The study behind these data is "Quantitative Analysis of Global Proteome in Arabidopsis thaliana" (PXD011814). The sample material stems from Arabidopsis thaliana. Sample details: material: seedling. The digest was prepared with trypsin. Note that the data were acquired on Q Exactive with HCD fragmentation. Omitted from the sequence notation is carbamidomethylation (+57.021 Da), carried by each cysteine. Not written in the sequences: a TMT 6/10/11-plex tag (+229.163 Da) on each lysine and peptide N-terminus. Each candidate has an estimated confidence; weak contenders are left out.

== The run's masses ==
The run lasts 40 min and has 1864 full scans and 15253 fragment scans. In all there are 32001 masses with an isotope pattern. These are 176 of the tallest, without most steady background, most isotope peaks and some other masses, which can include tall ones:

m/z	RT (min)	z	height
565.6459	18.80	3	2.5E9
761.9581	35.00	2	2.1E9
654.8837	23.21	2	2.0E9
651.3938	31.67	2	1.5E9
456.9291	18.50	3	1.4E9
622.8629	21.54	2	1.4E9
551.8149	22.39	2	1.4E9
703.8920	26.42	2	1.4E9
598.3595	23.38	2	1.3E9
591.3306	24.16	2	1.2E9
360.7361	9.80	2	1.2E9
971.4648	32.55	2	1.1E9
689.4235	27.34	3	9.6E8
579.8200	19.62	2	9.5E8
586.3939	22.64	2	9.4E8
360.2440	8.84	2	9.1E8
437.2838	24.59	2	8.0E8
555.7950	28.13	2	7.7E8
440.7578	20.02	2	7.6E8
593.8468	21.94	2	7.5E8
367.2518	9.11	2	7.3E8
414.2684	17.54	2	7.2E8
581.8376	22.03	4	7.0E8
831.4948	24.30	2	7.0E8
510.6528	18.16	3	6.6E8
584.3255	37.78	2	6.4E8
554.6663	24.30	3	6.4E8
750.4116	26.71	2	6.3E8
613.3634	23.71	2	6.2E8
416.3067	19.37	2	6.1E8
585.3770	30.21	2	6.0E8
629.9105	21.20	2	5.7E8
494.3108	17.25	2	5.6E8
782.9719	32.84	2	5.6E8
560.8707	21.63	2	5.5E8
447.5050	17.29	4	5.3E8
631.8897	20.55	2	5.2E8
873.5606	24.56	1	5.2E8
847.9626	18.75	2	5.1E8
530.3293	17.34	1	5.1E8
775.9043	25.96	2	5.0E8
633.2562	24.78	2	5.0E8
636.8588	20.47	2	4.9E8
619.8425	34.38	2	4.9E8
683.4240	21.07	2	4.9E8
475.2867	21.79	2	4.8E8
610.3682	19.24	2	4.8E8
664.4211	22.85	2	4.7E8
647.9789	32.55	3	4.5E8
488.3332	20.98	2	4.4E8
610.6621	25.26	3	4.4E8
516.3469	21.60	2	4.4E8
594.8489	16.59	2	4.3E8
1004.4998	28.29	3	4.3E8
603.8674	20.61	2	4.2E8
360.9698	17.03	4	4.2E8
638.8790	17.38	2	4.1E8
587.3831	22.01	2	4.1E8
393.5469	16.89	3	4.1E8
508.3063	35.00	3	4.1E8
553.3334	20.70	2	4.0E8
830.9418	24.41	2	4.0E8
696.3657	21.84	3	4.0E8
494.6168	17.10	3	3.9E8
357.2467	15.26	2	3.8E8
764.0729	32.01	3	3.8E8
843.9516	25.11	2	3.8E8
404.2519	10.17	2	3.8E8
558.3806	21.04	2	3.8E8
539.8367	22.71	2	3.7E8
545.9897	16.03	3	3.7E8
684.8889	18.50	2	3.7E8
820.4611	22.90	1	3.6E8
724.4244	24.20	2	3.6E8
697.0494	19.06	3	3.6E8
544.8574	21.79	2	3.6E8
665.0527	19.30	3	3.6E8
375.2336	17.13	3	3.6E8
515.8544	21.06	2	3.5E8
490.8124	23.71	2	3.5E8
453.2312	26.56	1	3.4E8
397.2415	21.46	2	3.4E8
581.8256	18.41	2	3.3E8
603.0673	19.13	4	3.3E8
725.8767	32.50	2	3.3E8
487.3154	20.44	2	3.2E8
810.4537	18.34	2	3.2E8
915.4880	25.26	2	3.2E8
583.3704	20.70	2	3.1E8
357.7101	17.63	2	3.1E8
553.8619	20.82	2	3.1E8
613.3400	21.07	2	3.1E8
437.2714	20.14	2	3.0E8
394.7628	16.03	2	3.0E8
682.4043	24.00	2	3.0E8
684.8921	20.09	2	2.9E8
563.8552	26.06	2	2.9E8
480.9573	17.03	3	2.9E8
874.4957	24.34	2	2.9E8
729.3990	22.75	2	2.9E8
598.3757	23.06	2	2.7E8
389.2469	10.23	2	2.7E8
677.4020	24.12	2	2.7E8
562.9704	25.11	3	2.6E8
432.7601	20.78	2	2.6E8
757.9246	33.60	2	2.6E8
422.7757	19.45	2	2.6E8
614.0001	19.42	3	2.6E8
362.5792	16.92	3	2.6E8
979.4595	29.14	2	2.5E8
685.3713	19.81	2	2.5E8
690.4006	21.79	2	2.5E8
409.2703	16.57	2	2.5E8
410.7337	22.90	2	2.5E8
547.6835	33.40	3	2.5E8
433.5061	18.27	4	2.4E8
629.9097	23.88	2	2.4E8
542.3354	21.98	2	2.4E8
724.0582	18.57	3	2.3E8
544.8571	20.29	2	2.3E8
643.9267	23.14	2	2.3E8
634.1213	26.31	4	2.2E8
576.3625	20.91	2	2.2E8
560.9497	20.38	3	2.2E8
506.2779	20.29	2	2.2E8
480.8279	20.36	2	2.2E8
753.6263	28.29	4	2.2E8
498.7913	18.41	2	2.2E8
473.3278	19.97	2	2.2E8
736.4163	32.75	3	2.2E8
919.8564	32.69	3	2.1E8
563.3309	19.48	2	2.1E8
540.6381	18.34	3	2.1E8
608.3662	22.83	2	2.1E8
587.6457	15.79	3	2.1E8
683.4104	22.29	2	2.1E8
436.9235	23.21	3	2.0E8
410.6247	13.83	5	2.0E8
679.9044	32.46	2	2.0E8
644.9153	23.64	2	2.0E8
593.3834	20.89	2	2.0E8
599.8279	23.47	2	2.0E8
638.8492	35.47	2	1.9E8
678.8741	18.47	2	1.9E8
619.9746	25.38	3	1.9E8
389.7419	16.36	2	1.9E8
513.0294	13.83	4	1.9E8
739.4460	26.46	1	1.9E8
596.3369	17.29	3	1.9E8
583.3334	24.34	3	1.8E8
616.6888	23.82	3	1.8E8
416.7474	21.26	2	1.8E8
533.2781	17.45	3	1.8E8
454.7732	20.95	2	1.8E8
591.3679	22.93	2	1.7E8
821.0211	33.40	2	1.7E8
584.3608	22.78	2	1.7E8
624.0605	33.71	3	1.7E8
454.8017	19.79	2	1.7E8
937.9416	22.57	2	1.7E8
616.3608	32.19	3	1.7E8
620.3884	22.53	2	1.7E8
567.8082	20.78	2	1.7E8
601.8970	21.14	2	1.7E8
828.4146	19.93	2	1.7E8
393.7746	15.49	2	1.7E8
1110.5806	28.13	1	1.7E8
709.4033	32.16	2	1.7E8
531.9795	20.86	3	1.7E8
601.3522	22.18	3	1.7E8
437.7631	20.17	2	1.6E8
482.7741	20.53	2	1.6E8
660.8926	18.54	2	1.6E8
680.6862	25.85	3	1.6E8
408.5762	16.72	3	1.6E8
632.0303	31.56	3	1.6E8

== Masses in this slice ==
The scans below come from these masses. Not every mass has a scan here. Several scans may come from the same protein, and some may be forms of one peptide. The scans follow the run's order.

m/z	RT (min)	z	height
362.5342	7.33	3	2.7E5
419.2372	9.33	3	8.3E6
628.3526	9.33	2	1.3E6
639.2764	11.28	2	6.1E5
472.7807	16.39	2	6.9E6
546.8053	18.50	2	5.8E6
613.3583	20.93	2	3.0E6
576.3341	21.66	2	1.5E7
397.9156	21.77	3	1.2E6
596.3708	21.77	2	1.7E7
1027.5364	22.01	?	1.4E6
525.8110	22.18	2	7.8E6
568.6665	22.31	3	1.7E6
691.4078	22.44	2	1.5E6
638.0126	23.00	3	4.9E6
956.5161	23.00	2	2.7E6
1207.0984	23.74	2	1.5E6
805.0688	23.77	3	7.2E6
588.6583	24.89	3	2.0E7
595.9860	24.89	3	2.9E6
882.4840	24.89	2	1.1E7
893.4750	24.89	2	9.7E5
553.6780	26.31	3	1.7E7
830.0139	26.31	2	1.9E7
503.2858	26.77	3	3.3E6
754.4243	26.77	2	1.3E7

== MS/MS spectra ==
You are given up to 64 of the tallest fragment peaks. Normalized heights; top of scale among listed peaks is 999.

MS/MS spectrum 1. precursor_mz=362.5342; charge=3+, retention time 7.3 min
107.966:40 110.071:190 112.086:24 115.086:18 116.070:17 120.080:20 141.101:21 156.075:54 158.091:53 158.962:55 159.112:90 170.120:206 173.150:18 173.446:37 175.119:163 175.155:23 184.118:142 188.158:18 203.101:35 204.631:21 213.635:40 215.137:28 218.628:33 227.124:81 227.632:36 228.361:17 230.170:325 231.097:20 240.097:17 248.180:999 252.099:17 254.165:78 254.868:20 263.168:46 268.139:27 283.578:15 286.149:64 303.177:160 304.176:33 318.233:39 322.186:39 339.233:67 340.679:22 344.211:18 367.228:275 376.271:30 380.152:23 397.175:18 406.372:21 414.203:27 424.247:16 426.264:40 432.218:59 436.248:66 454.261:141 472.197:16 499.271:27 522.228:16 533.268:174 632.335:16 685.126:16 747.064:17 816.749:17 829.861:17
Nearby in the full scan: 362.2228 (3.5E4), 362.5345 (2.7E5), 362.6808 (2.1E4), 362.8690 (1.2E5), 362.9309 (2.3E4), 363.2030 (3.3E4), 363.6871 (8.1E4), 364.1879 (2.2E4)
Ranked matches: {"HSVTEQR": "99%"}
Protein: Transcription factor BIM2 (BIM2, Q9CAA4)
Matched peaks: 230.17 (intact tag), 367.23 (b1), 110.07 (imm. H), 533.27 (y4), 175.12 (y1), 303.18 (y2), 184.12 (b1^2), 454.26 (b2), 339.23 (a1), 436.25 (b2-18), 286.15 (y2-17), 432.22 (y3), 158.09 (y1-17), 426.26 (a2), 227.63 (b2^2), 218.63 (b2-18^2), 112.09 (imm. R-17), 632.34 (y5)

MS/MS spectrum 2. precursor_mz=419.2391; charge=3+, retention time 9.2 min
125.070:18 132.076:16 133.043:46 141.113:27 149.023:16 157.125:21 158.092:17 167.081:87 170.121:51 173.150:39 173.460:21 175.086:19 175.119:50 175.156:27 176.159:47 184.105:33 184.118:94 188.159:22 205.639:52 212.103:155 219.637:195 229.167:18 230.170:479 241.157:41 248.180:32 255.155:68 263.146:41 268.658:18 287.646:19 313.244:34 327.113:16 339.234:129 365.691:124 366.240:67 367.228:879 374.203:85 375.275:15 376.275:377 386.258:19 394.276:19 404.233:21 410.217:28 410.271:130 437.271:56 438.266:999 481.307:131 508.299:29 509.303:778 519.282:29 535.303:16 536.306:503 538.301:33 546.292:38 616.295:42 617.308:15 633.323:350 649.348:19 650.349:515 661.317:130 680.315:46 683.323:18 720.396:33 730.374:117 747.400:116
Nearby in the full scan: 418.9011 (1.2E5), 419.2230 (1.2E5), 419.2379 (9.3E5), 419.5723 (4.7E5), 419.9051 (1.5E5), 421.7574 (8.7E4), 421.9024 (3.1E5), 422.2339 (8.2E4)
Ranked matches: {"HAAPNCK": "98%"}
Protein: Malate dehydrogenase 1, cytoplasmic (MDH1, P93819) (or a close relative)
Matched peaks: 438.27 (b2), 367.23 (b1), 509.30 (b3), 650.35 (y3), 536.31 (y2), 230.17 (intact tag), 376.28 (y1), 633.32 (y3-17), 219.64 (b2^2), 212.10 (internal PN), 481.31 (a3), 410.27 (a2), 339.23 (a1), 365.69 (y4-17^2), 730.37 (y4-17), 747.40 (y4), 184.12 (b1^2), 374.20 (y4^2), 255.16 (b3^2), 133.04 (imm. C(cam)), 720.40 (b5), 519.28 (y2-17), 268.66 (y2^2)

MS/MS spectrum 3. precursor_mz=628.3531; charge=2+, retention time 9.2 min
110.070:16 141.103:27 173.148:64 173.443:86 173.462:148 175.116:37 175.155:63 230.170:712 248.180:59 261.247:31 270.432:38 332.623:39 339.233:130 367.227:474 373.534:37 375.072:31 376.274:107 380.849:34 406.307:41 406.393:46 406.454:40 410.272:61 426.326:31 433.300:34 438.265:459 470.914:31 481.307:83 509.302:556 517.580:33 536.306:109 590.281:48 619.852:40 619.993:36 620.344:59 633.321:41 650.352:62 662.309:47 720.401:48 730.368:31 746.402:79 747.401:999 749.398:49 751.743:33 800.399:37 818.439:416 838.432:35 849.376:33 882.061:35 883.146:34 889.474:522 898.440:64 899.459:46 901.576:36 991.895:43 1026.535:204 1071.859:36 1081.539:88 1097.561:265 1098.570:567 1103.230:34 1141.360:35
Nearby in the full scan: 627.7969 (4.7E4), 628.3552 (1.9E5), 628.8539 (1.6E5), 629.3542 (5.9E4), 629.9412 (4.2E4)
The same neutral mass as scan 2, at another charge and at about the same time. Shared peaks include scan 2's b1, b2, b3, b5, y1, y2, y3 and y4.
Ranked matches: {"HAAPNCK": "99%"}
Protein: Malate dehydrogenase 1, cytoplasmic (MDH1, P93819) (or a close relative)
Matched peaks: 747.40 (y4), 230.17 (intact tag), 509.30 (b3), 889.47 (y6), 367.23 (b1), 438.27 (b2), 818.44 (y5), 339.23 (a1), 536.31 (y2), 376.27 (y1), 481.31 (a3), 650.35 (y3), 410.27 (a2), 720.40 (b5), 633.32 (y3-17), 730.37 (y4-17), 110.07 (imm. H)

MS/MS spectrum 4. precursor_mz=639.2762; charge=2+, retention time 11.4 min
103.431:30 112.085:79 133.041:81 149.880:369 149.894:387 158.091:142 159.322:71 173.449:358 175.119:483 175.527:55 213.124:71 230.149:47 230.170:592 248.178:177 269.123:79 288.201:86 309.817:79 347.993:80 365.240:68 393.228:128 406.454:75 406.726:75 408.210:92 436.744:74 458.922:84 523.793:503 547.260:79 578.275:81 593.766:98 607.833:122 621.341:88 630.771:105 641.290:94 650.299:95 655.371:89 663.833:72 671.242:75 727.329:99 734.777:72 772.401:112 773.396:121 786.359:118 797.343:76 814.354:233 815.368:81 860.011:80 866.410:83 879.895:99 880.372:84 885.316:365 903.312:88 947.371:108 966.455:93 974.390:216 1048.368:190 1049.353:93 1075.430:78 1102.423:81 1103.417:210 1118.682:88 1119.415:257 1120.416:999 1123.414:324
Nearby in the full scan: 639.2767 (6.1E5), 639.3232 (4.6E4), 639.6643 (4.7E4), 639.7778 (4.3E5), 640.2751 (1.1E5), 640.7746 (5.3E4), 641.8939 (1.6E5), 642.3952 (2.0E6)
Ranked matches: {"YSCSSCER": "55%"}
Protein: hypothetical protein (At4g29905, A0A178UYQ4), if the peptide is right
Matched peaks: 230.17 (intact tag), 175.12 (y1), 885.32 (y7), 814.35 (b5), 974.39 (b6), 1103.42 (b7), 158.09 (y1-17), 393.23 (b1), 786.36 (a5), 630.77 (precursor-17^2), 727.33 (b4), 133.04 (imm. C(cam)), 112.09 (imm. R-17), 1075.43 (a7), 365.24 (a1)

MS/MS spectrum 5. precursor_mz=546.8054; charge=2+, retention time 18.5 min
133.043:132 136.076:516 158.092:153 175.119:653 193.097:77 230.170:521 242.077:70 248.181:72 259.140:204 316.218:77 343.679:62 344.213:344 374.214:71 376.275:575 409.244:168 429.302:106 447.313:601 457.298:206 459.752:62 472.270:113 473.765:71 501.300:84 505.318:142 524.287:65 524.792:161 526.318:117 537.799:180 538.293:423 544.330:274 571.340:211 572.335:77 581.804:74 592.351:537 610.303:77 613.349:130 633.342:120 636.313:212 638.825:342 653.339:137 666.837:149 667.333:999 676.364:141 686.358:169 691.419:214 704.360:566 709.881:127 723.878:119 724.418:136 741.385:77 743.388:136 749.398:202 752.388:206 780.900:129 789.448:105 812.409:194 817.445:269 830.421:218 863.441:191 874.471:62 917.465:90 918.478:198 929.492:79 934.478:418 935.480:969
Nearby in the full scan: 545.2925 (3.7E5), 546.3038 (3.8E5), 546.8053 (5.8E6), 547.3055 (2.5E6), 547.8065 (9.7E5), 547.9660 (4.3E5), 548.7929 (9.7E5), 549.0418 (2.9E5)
Ranked matches: {"NISCLTR": "99%"}
Protein: Malate dehydrogenase 1, cytoplasmic (MDH1, P93819)
Matched peaks: 175.12 (y1), 704.36 (b4), 230.17 (intact tag), 538.29 (precursor-17^2), 344.21 (b1), 544.33 (b3), 817.45 (b5), 636.31 (y5), 457.30 (b2), 259.14 (y2-17), 749.40 (y6), 537.80 (precursor-18^2), 158.09 (y1-17), 676.36 (a4), 133.04 (imm. C(cam)), 526.32 (b3-18), 429.30 (a2), 789.45 (a5), 316.22 (a1)

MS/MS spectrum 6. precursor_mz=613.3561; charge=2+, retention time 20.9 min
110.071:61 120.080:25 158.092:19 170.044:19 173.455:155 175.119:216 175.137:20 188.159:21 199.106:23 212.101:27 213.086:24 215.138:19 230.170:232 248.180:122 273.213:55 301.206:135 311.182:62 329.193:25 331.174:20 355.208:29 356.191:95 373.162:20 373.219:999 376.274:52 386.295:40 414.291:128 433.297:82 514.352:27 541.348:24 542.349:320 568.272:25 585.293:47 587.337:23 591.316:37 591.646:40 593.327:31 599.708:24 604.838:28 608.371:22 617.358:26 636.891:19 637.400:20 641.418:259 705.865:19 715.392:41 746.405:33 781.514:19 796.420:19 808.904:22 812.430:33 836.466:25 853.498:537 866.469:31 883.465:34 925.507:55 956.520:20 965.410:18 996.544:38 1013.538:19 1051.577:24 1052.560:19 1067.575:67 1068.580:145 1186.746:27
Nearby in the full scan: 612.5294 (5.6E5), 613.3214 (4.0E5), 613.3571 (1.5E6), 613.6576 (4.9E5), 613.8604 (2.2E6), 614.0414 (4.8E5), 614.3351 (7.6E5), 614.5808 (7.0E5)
Ranked matches: {"AIQVPDPTR": "98%"}
Protein: Protein KINESIN LIGHT CHAIN-RELATED 1 (KLCR1, O81629)
Matched peaks: 373.22 (y3), 853.50 (b6), 542.35 (b3), 641.42 (b4), 230.17 (intact tag), 175.12 (y1), 301.21 (b1), 414.29 (b2), 356.19 (y3-17), 273.21 (a1), 925.51 (y8), 585.29 (y5), 386.30 (a2), 812.43 (y7), 355.21 (y3-18), 514.35 (a3), 568.27 (y5-17), 836.47 (b6-17), 213.09 (internal PD), 199.11 (internal PT), 158.09 (y1-17)

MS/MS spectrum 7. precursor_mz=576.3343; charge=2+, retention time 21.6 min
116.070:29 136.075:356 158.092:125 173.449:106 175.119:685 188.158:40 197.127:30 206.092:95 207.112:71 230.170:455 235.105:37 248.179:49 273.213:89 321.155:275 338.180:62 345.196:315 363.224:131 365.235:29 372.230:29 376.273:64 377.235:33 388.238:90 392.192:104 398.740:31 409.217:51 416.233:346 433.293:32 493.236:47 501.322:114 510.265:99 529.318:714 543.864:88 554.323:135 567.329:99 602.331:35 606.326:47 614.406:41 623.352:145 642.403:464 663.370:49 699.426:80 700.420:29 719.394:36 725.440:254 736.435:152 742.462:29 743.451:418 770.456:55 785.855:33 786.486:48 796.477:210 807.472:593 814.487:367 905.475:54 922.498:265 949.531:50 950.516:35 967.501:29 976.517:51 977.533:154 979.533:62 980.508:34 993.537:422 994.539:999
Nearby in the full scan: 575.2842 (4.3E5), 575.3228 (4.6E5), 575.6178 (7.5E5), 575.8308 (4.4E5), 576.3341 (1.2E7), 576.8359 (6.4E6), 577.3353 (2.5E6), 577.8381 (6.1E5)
Ranked matches: {"DAIITAYR": "99%"}
Protein: Pyruvate dehydrogenase E1 component subunit alpha-1, mitochondrial (E1 ALPHA, P52901)
Matched peaks: 529.32 (b3), 175.12 (y1), 807.47 (y7), 642.40 (b4), 230.17 (intact tag), 743.45 (b5), 814.49 (b6), 136.08 (imm. Y), 416.23 (b2), 345.20 (b1), 321.16 (y2-17), 725.44 (b5-18), 796.48 (b6-18), 736.44 (y6), 623.35 (y5), 158.09 (y1-17), 501.32 (a3), 392.19 (y3-17), 510.27 (y4), 567.33 (precursor-18^2), 388.24 (a2), 207.11 (internal AY-28), 338.18 (y2), 409.22 (y3), 786.49 (a6), 606.33 (y5-17), 493.24 (y4-17), 614.41 (a4), 235.11 (internal AY)

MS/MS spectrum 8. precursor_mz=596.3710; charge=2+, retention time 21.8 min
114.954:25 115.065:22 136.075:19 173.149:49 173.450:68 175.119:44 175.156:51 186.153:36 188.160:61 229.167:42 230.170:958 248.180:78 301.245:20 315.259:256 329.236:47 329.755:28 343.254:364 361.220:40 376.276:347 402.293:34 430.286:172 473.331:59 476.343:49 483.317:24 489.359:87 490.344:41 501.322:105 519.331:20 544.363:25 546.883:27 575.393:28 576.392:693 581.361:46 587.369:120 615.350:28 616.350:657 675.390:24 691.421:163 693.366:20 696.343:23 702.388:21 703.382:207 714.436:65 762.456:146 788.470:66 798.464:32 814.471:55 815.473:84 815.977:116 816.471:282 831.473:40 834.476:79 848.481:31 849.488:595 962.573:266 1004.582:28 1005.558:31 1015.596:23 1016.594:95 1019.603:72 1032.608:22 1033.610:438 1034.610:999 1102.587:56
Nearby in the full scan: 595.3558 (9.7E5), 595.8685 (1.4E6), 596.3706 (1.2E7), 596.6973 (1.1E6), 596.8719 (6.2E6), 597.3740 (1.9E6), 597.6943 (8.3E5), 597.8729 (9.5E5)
Ranked matches: {"LSADSLK": "99%"}
Protein: Transmembrane 9 superfamily member 11 (TMN11, Q9FYQ8)
Matched peaks: 230.17 (intact tag), 576.39 (y3), 616.35 (b4), 849.49 (y6), 343.25 (b1), 376.28 (y1), 816.47 (b6), 315.26 (a1), 703.38 (b5), 430.29 (b2), 691.42 (y4), 762.46 (y5), 587.37 (precursor-18^2), 501.32 (b3), 489.36 (y2), 788.47 (a6), 473.33 (a3), 831.47 (y6-18), 402.29 (a2), 675.39 (a5), 483.32 (b3-18)

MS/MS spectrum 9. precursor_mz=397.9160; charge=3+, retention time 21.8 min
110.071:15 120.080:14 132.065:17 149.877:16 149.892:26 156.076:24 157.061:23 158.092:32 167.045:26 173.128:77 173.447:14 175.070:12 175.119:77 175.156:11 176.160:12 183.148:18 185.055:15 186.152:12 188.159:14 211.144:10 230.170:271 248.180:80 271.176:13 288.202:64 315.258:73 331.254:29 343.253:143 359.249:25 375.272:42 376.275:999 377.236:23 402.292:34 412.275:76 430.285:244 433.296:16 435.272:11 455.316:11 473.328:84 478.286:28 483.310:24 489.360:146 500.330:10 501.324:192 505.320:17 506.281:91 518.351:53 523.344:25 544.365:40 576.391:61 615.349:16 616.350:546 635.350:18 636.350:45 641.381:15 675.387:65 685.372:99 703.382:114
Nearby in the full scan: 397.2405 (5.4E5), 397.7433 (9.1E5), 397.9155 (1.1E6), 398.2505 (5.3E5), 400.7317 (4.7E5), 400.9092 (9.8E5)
The same neutral mass as scan 8, at another charge and at about the same time. Shared peaks include scan 8's b1, b2, b3, b4, b5, y1, y2 and y3.
Ranked matches: {"LSADSLK": "98%"}
Protein: Transmembrane 9 superfamily member 11 (TMN11, Q9FYQ8)
Matched peaks: 376.28 (y1), 616.35 (b4), 230.17 (intact tag), 430.29 (b2), 501.32 (b3), 489.36 (y2), 343.25 (b1), 703.38 (b5), 685.37 (b5-18), 473.33 (a3), 412.28 (b2-18), 315.26 (a1), 675.39 (a5), 576.39 (y3), 402.29 (a2), 359.25 (y1-17), 483.31 (b3-18)

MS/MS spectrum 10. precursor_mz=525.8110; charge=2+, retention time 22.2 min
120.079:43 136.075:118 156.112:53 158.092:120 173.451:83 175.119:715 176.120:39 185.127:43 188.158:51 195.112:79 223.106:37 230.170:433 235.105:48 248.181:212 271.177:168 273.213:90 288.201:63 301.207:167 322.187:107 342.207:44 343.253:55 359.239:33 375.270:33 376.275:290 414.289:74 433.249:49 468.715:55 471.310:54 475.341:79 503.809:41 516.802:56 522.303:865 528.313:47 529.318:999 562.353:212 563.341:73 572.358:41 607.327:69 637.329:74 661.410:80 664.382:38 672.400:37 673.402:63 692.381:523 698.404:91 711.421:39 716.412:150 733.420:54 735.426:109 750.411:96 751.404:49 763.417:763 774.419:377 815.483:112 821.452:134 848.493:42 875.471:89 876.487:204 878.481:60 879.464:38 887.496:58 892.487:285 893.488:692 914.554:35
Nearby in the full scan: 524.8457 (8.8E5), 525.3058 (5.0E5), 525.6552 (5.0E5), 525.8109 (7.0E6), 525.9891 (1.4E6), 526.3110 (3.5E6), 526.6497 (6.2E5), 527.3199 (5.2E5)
Ranked matches: {"ALDYAIR": "99%"}
Protein: Protein KINESIN LIGHT CHAIN-RELATED 1 (KLCR1, O81629)
Matched peaks: 529.32 (b3), 522.30 (y4), 763.42 (b5), 175.12 (y1), 692.38 (b4), 230.17 (intact tag), 271.18 (y2-17), 301.21 (b1), 158.09 (y1-17), 136.08 (imm. Y), 735.43 (a5), 750.41 (y6), 273.21 (a1), 637.33 (y5), 414.29 (b2), 288.20 (y2), 516.80 (precursor-18^2), 185.13 (internal AI), 664.38 (a4), 359.24 (y3)

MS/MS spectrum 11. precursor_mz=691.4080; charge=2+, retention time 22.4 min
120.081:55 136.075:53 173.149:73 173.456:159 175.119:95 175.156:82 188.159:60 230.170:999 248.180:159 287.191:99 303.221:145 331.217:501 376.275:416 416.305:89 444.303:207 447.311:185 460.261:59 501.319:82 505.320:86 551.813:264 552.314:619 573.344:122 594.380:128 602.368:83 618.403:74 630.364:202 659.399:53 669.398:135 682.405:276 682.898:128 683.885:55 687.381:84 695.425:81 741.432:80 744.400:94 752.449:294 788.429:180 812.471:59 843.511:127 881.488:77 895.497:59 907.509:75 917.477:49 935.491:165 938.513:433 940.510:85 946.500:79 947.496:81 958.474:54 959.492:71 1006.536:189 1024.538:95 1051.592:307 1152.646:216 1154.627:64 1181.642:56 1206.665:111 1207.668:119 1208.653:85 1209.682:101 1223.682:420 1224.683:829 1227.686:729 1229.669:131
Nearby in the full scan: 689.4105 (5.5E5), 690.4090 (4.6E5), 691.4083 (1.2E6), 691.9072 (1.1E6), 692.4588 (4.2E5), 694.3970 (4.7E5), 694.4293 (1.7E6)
Ranked matches: {"TIGEGTFAK": "90%", "TLGEGTFAK": "10%"}
Protein: CBL-interacting serine/threonine-protein kinase 3 (CIPK3, Q2V452) (or a close relative)
Matched peaks for the first candidate: 230.17 (intact tag), 331.22 (b1), 938.51 (y7), 376.28 (y1), 1051.59 (y8), 752.45 (y5), 682.41 (precursor-18^2), 444.30 (b2), 630.36 (b4), 1006.54 (b8), 447.31 (y2), 788.43 (b6), 935.49 (b7), 303.22 (a1), 682.90 (precursor-17^2), 594.38 (y3), 416.31 (a2), 687.38 (b5), 602.37 (a4), 501.32 (b3), 695.43 (y4), 881.49 (y6), 907.51 (a7), 120.08 (imm. F), 917.48 (b7-18)

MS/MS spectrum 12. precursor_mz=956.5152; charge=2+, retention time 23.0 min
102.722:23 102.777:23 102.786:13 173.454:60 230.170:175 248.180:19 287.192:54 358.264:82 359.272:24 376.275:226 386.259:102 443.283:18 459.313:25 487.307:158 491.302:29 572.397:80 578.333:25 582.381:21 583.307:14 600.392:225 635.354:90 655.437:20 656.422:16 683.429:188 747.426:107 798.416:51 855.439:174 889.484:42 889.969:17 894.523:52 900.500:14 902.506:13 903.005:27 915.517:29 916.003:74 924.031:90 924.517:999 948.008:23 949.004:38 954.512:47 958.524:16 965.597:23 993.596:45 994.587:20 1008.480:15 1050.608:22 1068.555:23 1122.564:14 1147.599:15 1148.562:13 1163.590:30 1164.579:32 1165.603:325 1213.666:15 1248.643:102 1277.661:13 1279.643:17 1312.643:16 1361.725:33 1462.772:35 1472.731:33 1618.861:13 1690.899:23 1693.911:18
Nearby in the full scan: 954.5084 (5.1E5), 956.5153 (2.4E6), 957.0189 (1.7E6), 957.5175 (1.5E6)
Ranked matches: {"GVTLM[+15.9949]PNVGYGSDK": "99%"}
Protein: Large ribosomal subunit protein eL32y (RPL32B, Q9FHG2) (or a close relative)
Matched peaks: 924.52 (precursor-64^2), 1165.60 (y9), 376.28 (y1), 600.39 (b4), 683.43 (b5-64), 230.17 (intact tag), 855.44 (y6), 487.31 (b3), 747.43 (b5), 386.26 (b2), 1248.64 (y10-64), 635.35 (y4), 358.26 (a2), 572.40 (a4), 287.19 (b1), 894.52 (b7-64), 798.42 (y5), 954.51 (y7), 993.60 (b8-64), 1462.77 (y12-64), 1361.73 (y11-64), 491.30 (y2), 459.31 (a3), 578.33 (y3), 948.01 (precursor-17^2), 1068.56 (y8), 1050.61 (b9-64), 582.38 (b4-18), 1312.64 (y10), 958.52 (b7), 1147.60 (y9-18), 583.31 (y9^2)

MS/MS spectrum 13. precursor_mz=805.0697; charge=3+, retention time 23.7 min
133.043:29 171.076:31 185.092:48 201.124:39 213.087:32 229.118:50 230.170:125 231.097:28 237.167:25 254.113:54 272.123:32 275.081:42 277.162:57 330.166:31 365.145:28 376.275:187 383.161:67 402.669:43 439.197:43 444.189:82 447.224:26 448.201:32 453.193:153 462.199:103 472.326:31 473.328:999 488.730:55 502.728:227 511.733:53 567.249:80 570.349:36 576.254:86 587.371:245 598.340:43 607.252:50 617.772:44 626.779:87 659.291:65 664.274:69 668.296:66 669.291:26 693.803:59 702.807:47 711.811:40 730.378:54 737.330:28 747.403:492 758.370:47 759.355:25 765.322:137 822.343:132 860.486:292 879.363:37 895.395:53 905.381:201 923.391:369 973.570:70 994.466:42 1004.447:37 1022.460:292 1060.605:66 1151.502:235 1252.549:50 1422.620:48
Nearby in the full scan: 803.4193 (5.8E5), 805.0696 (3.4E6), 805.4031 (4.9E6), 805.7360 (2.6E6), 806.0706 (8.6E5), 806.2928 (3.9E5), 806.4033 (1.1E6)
Ranked matches: {"GCCGTGTVETTSLLCNPK": "99%"}
Protein: GDSL esterase/lipase APG (APG, Q9LU14)
Matched peaks: 473.33 (y2), 747.40 (y4), 923.39 (b7), 860.49 (y5), 1022.46 (b8), 587.37 (y3), 1151.50 (b9), 905.38 (b7-18), 376.28 (y1), 765.32 (b5), 822.34 (b6), 230.17 (intact tag), 973.57 (y6), 664.27 (b4), 1060.61 (y7), 730.38 (y4-17), 895.40 (a7), 1252.55 (b10), 229.12 (internal VE), 607.25 (b3), 1422.62 (b12-18), 275.08 (internal CN), 994.47 (a8), 201.12 (internal TV), 1004.45 (b8-18), 570.35 (y3-17), 213.09 (internal ET-18), 330.17 (internal TVE), 133.04 (imm. C(cam)), 231.10 (internal ET), 737.33 (a5), 447.22 (b2), 237.17 (y2^2)

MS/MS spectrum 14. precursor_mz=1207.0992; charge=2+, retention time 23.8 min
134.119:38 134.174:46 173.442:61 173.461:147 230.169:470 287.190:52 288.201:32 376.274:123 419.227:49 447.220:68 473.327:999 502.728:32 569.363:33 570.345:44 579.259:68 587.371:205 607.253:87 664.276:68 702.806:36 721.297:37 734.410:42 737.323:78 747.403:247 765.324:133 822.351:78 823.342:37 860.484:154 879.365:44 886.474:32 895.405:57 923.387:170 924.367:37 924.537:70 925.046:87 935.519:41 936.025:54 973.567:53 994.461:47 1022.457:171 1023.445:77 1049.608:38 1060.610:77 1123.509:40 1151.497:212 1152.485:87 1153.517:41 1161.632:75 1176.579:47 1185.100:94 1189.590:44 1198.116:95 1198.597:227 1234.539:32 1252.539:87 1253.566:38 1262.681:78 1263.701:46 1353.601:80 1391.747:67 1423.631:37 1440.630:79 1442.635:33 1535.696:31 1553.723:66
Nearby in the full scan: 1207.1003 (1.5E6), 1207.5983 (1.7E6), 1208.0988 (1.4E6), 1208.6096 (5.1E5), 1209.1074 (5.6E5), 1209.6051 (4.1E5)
The same neutral mass as scan 13, in a different charge state and at about the same time. Recurring here: scan 13's b10, y1, y2, y3, y4, y5, y6 and y7.
Ranked matches: {"GCCGTGTVETTSLLCNPK": "99%"}
Protein: GDSL esterase/lipase APG (APG, Q9LU14)
Matched peaks: 473.33 (y2), 230.17 (intact tag), 747.40 (y4), 1198.60 (precursor-17^2), 1151.50 (b9), 587.37 (y3), 1022.46 (b8), 923.39 (b7), 860.48 (y5), 765.32 (b5), 376.27 (y1), 1198.12 (precursor-18^2), 1252.54 (b10), 607.25 (b3), 1353.60 (b11), 1440.63 (b12), 1262.68 (y9), 737.32 (a5), 822.35 (b6), 1060.61 (y7), 1161.63 (y8), 579.26 (a3), 664.28 (b4), 447.22 (b2), 1391.75 (y10), 1553.72 (b13), 973.57 (y6), 287.19 (b1), 419.23 (a2), 994.46 (a8), 570.35 (y3-17), 1123.51 (a9), 569.36 (y3-18), 1234.54 (b10-18), 1535.70 (b13-18)

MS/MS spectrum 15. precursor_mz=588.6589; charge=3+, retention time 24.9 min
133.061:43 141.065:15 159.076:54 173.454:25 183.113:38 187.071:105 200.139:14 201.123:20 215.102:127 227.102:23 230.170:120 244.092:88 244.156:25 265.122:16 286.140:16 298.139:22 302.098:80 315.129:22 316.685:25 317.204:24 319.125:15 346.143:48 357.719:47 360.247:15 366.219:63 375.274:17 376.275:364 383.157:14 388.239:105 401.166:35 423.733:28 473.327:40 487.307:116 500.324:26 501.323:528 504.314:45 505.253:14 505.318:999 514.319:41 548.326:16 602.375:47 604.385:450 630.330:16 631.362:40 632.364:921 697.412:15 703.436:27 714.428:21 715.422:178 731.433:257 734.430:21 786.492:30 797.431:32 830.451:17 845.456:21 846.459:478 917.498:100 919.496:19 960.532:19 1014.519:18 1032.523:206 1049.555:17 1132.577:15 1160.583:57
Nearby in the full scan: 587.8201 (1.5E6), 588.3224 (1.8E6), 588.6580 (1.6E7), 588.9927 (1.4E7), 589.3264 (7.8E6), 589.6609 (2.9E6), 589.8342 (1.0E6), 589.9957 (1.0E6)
Ranked matches: {"SALMVDADQVEK": "99%"}
Protein: Large ribosomal subunit protein bL31c (RPL31, Q9FWS4)
Matched peaks: 505.32 (y2), 632.36 (b4), 501.32 (b3), 846.46 (b6), 604.39 (y3), 376.28 (y1), 731.43 (b5), 1032.52 (b8), 715.42 (y4-17), 215.10 (internal VD), 230.17 (intact tag), 487.31 (y2-18), 187.07 (internal DA), 388.24 (b2), 917.50 (b7), 244.09 (internal DQ), 302.10 (internal DAD), 1160.58 (b9), 159.08 (internal DA-28), 346.14 (internal MVD), 357.72 (y4-18^2), 473.33 (a3), 401.17 (internal VDAD), 703.44 (a5), 244.16 (y2-18^2), 317.20 (b1), 315.13 (internal ADQ), 714.43 (y4-18), 1014.52 (b8-18), 830.45 (y5-17), 286.14 (internal VDA), 360.25 (a2)

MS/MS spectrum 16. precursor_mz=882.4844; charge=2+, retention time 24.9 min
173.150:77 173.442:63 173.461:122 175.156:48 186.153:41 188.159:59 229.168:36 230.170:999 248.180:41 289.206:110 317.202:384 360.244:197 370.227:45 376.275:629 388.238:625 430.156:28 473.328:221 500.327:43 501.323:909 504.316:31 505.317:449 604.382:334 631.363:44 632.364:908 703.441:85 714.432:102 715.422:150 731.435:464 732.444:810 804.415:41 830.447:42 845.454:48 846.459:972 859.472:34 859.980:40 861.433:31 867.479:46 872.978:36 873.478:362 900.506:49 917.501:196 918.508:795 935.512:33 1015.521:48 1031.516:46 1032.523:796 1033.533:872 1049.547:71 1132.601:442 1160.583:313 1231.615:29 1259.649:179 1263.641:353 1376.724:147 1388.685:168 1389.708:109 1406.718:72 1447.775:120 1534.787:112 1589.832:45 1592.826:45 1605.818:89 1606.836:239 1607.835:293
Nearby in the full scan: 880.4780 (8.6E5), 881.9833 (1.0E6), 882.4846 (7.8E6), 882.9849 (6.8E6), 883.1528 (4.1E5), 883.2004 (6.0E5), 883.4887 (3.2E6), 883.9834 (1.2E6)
The same neutral mass as scan 15, at another charge and at about the same time. Recurring here: that scan's b5, b6, b7, b8, b9, y1, y2 and y3.
Ranked matches: {"SALMVDADQVEK": "99%"}
Protein: Large ribosomal subunit protein bL31c (RPL31, Q9FWS4)
Matched peaks: 230.17 (intact tag), 846.46 (b6), 501.32 (b3), 632.36 (b4), 1033.53 (y7), 732.44 (y4), 1032.52 (b8), 918.51 (y6), 376.28 (y1), 388.24 (b2), 731.44 (b5), 505.32 (y2), 1132.60 (y8), 317.20 (b1), 873.48 (precursor-18^2), 1263.64 (y9), 604.38 (y3), 1160.58 (b9), 473.33 (a3), 360.24 (a2), 917.50 (b7), 1259.65 (b10), 1388.69 (b11), 715.42 (y4-17), 1376.72 (y10), 1447.78 (y11), 289.21 (a1), 714.43 (y4-18), 703.44 (a5), 900.51 (y6-18), 1015.52 (y7-18), 370.23 (b2-18), 830.45 (y5-17), 430.16 (internal DADQ)

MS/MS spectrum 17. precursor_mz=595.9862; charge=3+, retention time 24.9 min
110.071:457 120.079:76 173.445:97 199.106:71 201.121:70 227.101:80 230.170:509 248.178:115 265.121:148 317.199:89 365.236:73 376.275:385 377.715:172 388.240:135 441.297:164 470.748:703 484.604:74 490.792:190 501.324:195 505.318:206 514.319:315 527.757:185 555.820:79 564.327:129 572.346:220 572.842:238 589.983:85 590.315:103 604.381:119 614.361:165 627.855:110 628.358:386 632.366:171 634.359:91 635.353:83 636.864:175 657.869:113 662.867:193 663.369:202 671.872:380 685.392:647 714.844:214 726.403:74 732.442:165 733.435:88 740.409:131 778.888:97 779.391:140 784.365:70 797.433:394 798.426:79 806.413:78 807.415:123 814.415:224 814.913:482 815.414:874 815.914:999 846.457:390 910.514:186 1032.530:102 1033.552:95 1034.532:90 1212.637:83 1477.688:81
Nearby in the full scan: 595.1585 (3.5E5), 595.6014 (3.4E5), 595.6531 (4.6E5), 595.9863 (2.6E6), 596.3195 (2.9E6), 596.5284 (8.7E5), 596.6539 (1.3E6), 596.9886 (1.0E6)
Compared with scan 15, the neutral mass is about 21.98 Da heavier. The peaks in common include that scan's b1, b2, b3, b4, b6, y1, y2 and y3.
Ranked matches: {"SALMVDADQVEK with a sodium ion in place of a proton (+21.982 Da); the site is not settled": "90%"}
Protein: Large ribosomal subunit protein bL31c (RPL31, Q9FWS4)
Matched peaks: 470.75 (y6^2), 230.17 (intact tag), 846.46 (b6), 376.28 (y1), 505.32 (y2), 501.32 (b3), 632.37 (b4), 732.44 (y4), 614.36 (b4-18), 388.24 (b2), 604.38 (y3), 590.32 (precursor-17^3), 317.20 (b1), 589.98 (precursor-18^3)

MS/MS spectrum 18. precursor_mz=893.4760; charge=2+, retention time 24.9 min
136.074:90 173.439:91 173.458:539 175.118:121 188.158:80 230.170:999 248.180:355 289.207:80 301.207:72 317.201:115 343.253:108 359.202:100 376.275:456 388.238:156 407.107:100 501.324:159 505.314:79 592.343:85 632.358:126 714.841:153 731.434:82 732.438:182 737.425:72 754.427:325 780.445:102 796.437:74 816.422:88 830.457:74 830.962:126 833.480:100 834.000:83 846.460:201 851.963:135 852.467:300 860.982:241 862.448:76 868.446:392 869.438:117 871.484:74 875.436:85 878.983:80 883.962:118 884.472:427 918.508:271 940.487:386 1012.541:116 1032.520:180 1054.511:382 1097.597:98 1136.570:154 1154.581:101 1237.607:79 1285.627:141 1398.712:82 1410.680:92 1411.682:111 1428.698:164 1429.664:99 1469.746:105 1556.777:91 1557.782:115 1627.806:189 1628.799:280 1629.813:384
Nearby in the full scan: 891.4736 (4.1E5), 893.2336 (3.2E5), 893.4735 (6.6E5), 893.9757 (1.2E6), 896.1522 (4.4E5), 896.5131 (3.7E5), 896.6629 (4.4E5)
The same neutral mass as scan 17, in a different charge state and at about the same time. Recurring here: scan 17's b1, b2, b3, b4, b6, y1, y2 and y4.
Ranked matches: {"SALMVDADQVEK and a sodium ion in place of a proton (+21.982 Da), position not fixed by the fragments": "90%"}
Protein: Large ribosomal subunit protein bL31c (RPL31, Q9FWS4)
Matched peaks: 230.17 (intact tag), 376.28 (y1), 884.47 (precursor-18^2), 940.49 (y6), 1054.51 (b8), 846.46 (b6), 732.44 (y4), 501.32 (b3), 388.24 (b2), 1136.57 (y8-18), 1285.63 (y9), 632.36 (b4), 869.44 (y5), 317.20 (b1), 1411.68 (b11 M+1), 1469.75 (y11), 1154.58 (y8), 1410.68 (b11), 731.43 (b5), 1398.71 (y10), 289.21 (a1), 505.31 (y2)

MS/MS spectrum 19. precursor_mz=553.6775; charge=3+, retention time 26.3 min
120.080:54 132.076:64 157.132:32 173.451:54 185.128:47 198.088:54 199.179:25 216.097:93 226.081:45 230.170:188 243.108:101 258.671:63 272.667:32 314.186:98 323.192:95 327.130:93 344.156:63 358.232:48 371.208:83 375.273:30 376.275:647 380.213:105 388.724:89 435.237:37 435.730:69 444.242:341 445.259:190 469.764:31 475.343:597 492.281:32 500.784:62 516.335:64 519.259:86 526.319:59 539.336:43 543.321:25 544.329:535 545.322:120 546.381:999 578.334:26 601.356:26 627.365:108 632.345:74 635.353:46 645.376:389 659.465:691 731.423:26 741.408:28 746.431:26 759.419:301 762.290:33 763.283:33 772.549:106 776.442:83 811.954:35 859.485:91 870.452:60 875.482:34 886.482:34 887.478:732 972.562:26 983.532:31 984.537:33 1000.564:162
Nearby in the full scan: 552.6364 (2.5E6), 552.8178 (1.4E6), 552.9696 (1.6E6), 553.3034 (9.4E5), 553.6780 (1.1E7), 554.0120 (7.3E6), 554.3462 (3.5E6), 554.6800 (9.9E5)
Ranked matches: {"QSVTNQLLAVK": "99%"}
Protein: Cyanate hydratase (CYN, O22683)
Matched peaks: 546.38 (y3), 887.48 (b6), 659.47 (y4), 376.28 (y1), 475.34 (y2), 544.33 (b3), 645.38 (b4), 759.42 (b5), 445.26 (b2), 230.17 (intact tag), 1000.56 (b7), 627.37 (b4-18), 772.55 (y5), 243.11 (internal NQ), 216.10 (internal TN), 859.49 (a6), 516.34 (a3), 344.16 (internal TNQ), 870.45 (b6-17), 526.32 (b3-18), 198.09 (internal TN-18), 358.23 (b1), 185.13 (internal LA), 984.54 (b7-17 M+1), 157.13 (internal LA-28), 983.53 (b7-17), 741.41 (b5-18), 731.42 (a5), 972.56 (a7)

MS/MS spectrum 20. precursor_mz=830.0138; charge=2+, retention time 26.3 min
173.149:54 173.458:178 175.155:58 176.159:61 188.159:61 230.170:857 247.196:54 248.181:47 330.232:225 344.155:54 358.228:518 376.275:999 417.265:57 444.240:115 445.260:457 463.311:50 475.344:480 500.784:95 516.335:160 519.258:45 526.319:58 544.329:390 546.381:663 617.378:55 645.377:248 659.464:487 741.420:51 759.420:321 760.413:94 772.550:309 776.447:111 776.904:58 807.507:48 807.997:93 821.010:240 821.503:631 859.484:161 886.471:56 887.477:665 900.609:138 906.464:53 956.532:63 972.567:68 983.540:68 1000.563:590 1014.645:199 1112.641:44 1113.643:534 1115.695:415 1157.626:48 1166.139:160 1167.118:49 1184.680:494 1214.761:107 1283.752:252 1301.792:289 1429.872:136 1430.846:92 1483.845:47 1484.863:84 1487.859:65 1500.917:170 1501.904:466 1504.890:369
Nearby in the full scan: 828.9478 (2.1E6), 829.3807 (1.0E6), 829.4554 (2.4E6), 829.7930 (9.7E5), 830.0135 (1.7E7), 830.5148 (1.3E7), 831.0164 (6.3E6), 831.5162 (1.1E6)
The same neutral mass as scan 19, in a different charge state and at about the same time. Recurring here: scan 19's b5, b6, b7, y1, y2, y3, y4 and y5.
Ranked matches: {"QSVTNQLLAVK": "99%"}
Protein: Cyanate hydratase (CYN, O22683)
Matched peaks: 376.28 (y1), 230.17 (intact tag), 887.48 (b6), 546.38 (y3), 821.50 (precursor-17^2), 1000.56 (b7), 1113.64 (b8), 358.23 (b1), 1184.68 (b9), 659.46 (y4), 475.34 (y2), 445.26 (b2), 1115.70 (y8), 544.33 (b3), 759.42 (b5), 772.55 (y5), 1301.79 (y10), 1283.75 (b10), 645.38 (b4), 821.01 (precursor-18^2), 330.23 (a1), 1014.65 (y7), 859.48 (a6), 516.34 (a3), 900.61 (y6), 1214.76 (y9), 983.54 (b7-17), 972.57 (a7), 526.32 (b3-18), 417.27 (a2), 617.38 (a4), 344.16 (internal TNQ)

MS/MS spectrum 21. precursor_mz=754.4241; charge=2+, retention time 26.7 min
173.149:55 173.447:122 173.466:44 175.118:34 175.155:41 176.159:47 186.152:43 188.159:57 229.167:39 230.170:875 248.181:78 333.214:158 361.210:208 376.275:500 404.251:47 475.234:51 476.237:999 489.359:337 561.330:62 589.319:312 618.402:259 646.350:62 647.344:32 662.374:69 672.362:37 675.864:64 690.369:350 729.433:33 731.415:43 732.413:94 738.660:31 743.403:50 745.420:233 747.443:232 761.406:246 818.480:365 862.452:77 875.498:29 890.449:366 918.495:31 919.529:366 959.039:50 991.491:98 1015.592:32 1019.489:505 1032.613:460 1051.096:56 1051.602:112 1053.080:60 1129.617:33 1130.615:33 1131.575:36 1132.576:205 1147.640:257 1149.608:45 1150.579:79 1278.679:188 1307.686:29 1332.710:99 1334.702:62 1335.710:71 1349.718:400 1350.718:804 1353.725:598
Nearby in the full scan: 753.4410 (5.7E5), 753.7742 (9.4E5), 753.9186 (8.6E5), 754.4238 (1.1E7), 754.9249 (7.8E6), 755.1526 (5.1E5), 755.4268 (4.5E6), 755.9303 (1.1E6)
Ranked matches: {"MDLTAEELK": "99%"}
Protein: Malate dehydrogenase 1, cytoplasmic (MDH1, P93819) (or a close relative)
Matched peaks: 476.24 (b2), 230.17 (intact tag), 1019.49 (b7), 376.28 (y1), 1032.61 (y7), 890.45 (b6), 919.53 (y6), 818.48 (y5), 690.37 (b4), 489.36 (y2), 589.32 (b3), 618.40 (y3), 1147.64 (y8), 761.41 (b5), 745.42 (precursor-18^2), 747.44 (y4), 361.21 (b1), 1132.58 (b8), 333.21 (a1), 991.49 (a7), 862.45 (a6), 662.37 (a4), 561.33 (a3), 672.36 (b4-18), 1130.62 (y8-17), 729.43 (y4-18), 1015.59 (y7-17)

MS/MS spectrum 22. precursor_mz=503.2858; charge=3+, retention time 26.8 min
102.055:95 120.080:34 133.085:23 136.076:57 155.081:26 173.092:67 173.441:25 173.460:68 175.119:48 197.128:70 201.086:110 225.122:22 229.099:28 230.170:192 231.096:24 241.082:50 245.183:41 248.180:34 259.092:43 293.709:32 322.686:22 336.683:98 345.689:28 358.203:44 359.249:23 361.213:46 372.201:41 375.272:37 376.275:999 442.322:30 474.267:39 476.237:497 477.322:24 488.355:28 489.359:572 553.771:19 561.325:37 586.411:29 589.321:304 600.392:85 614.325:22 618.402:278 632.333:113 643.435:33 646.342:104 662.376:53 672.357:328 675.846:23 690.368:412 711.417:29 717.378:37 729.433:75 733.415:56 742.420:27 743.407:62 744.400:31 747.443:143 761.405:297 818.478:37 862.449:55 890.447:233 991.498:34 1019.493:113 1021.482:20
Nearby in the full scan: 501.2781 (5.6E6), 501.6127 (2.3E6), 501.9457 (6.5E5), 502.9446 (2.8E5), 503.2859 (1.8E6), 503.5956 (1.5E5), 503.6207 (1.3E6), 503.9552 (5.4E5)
Same neutral mass as scan 21, in a different charge state and at about the same time. Shared peaks include that scan's b5, b6, b7, y1, y2, y3, y4 and y5.
Ranked matches: {"MDLTAEELK": "99%"}
Protein: Malate dehydrogenase 1, cytoplasmic (MDH1, P93819) (or a close relative)
Matched peaks: 376.28 (y1), 489.36 (y2), 476.24 (b2), 690.37 (b4), 672.36 (b4-18), 589.32 (b3), 761.41 (b5), 618.40 (y3), 890.45 (b6), 230.17 (intact tag), 747.44 (y4), 1019.49 (b7), 201.09 (internal AE), 102.06 (imm. E), 600.39 (y3-18), 729.43 (y4-18), 173.09 (internal TA), 733.42 (a5), 862.45 (a6), 662.38 (a4), 241.08 (internal EE-18), 361.21 (b1), 259.09 (internal EE), 245.18 (y2^2), 818.48 (y5), 561.33 (a3), 991.50 (a7), 155.08 (internal TA-18), 231.10 (internal EE-28), 359.25 (y1-17)

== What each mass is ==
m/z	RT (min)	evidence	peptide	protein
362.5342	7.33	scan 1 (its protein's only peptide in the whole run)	HSVTEQR	BIM2 (rests on one peptide)
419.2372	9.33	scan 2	HAAPNCK	MDH1 (or a close relative)
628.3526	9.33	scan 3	HAAPNCK	MDH1 (or a close relative)
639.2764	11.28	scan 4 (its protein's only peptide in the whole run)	YSCSSCER (uncertain)	hypothetical protein (A0A178UYQ4), if the peptide is right (rests on one peptide)
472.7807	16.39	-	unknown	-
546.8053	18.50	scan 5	NISCLTR	MDH1
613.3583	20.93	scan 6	AIQVPDPTR	KLCR1
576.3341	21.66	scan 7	DAIITAYR	E1 ALPHA
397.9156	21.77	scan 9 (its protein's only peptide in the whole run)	LSADSLK	TMN11 (rests on one peptide)
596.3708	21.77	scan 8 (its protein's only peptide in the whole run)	LSADSLK	TMN11 (rests on one peptide)
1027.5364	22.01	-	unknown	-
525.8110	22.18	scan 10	ALDYAIR	KLCR1
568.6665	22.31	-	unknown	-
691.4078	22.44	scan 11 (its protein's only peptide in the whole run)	TIGEGTFAK	CIPK3 (or a close relative) (rests on one peptide)
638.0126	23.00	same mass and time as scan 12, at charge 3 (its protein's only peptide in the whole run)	GVTLM[+15.9949]PNVGYGSDK	RPL32B (or a close relative) (rests on one peptide)
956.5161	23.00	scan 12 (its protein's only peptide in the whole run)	GVTLM[+15.9949]PNVGYGSDK	RPL32B (or a close relative) (rests on one peptide)
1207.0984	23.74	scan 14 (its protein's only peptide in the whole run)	GCCGTGTVETTSLLCNPK	APG (rests on one peptide)
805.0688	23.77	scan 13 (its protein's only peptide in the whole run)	GCCGTGTVETTSLLCNPK	APG (rests on one peptide)
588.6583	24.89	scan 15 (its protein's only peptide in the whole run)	SALMVDADQVEK	RPL31 (rests on one peptide)
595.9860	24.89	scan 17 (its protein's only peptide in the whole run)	SALMVDADQVEK with a sodium ion in place of a proton (+21.982 Da); the site is not settled	RPL31 (rests on one peptide)
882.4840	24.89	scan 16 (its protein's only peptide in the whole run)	SALMVDADQVEK	RPL31 (rests on one peptide)
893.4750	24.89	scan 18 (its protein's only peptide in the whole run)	SALMVDADQVEK with a sodium ion in place of a proton (+21.982 Da); the site is not settled	RPL31 (rests on one peptide)
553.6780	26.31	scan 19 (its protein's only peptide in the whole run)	QSVTNQLLAVK	CYN (rests on one peptide)
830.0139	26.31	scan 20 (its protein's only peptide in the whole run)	QSVTNQLLAVK	CYN (rests on one peptide)
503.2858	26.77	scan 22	MDLTAEELK	MDH1 (or a close relative)
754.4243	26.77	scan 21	MDLTAEELK	MDH1 (or a close relative)

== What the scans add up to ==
- Scans 2, 3, 5, 21 and 22: 3 peptides of Malate dehydrogenase 1, cytoplasmic (MDH1, P93819). These scans cover residues 120-126, 152-158 and 313-321 of its 332 residues. 2 of the peptides could also come from a close relative.
- Scans 6 and 10: 2 peptides of Protein KINESIN LIGHT CHAIN-RELATED 1 (KLCR1, O81629). These scans cover residues 105-111 and 166-174 of its 609 residues.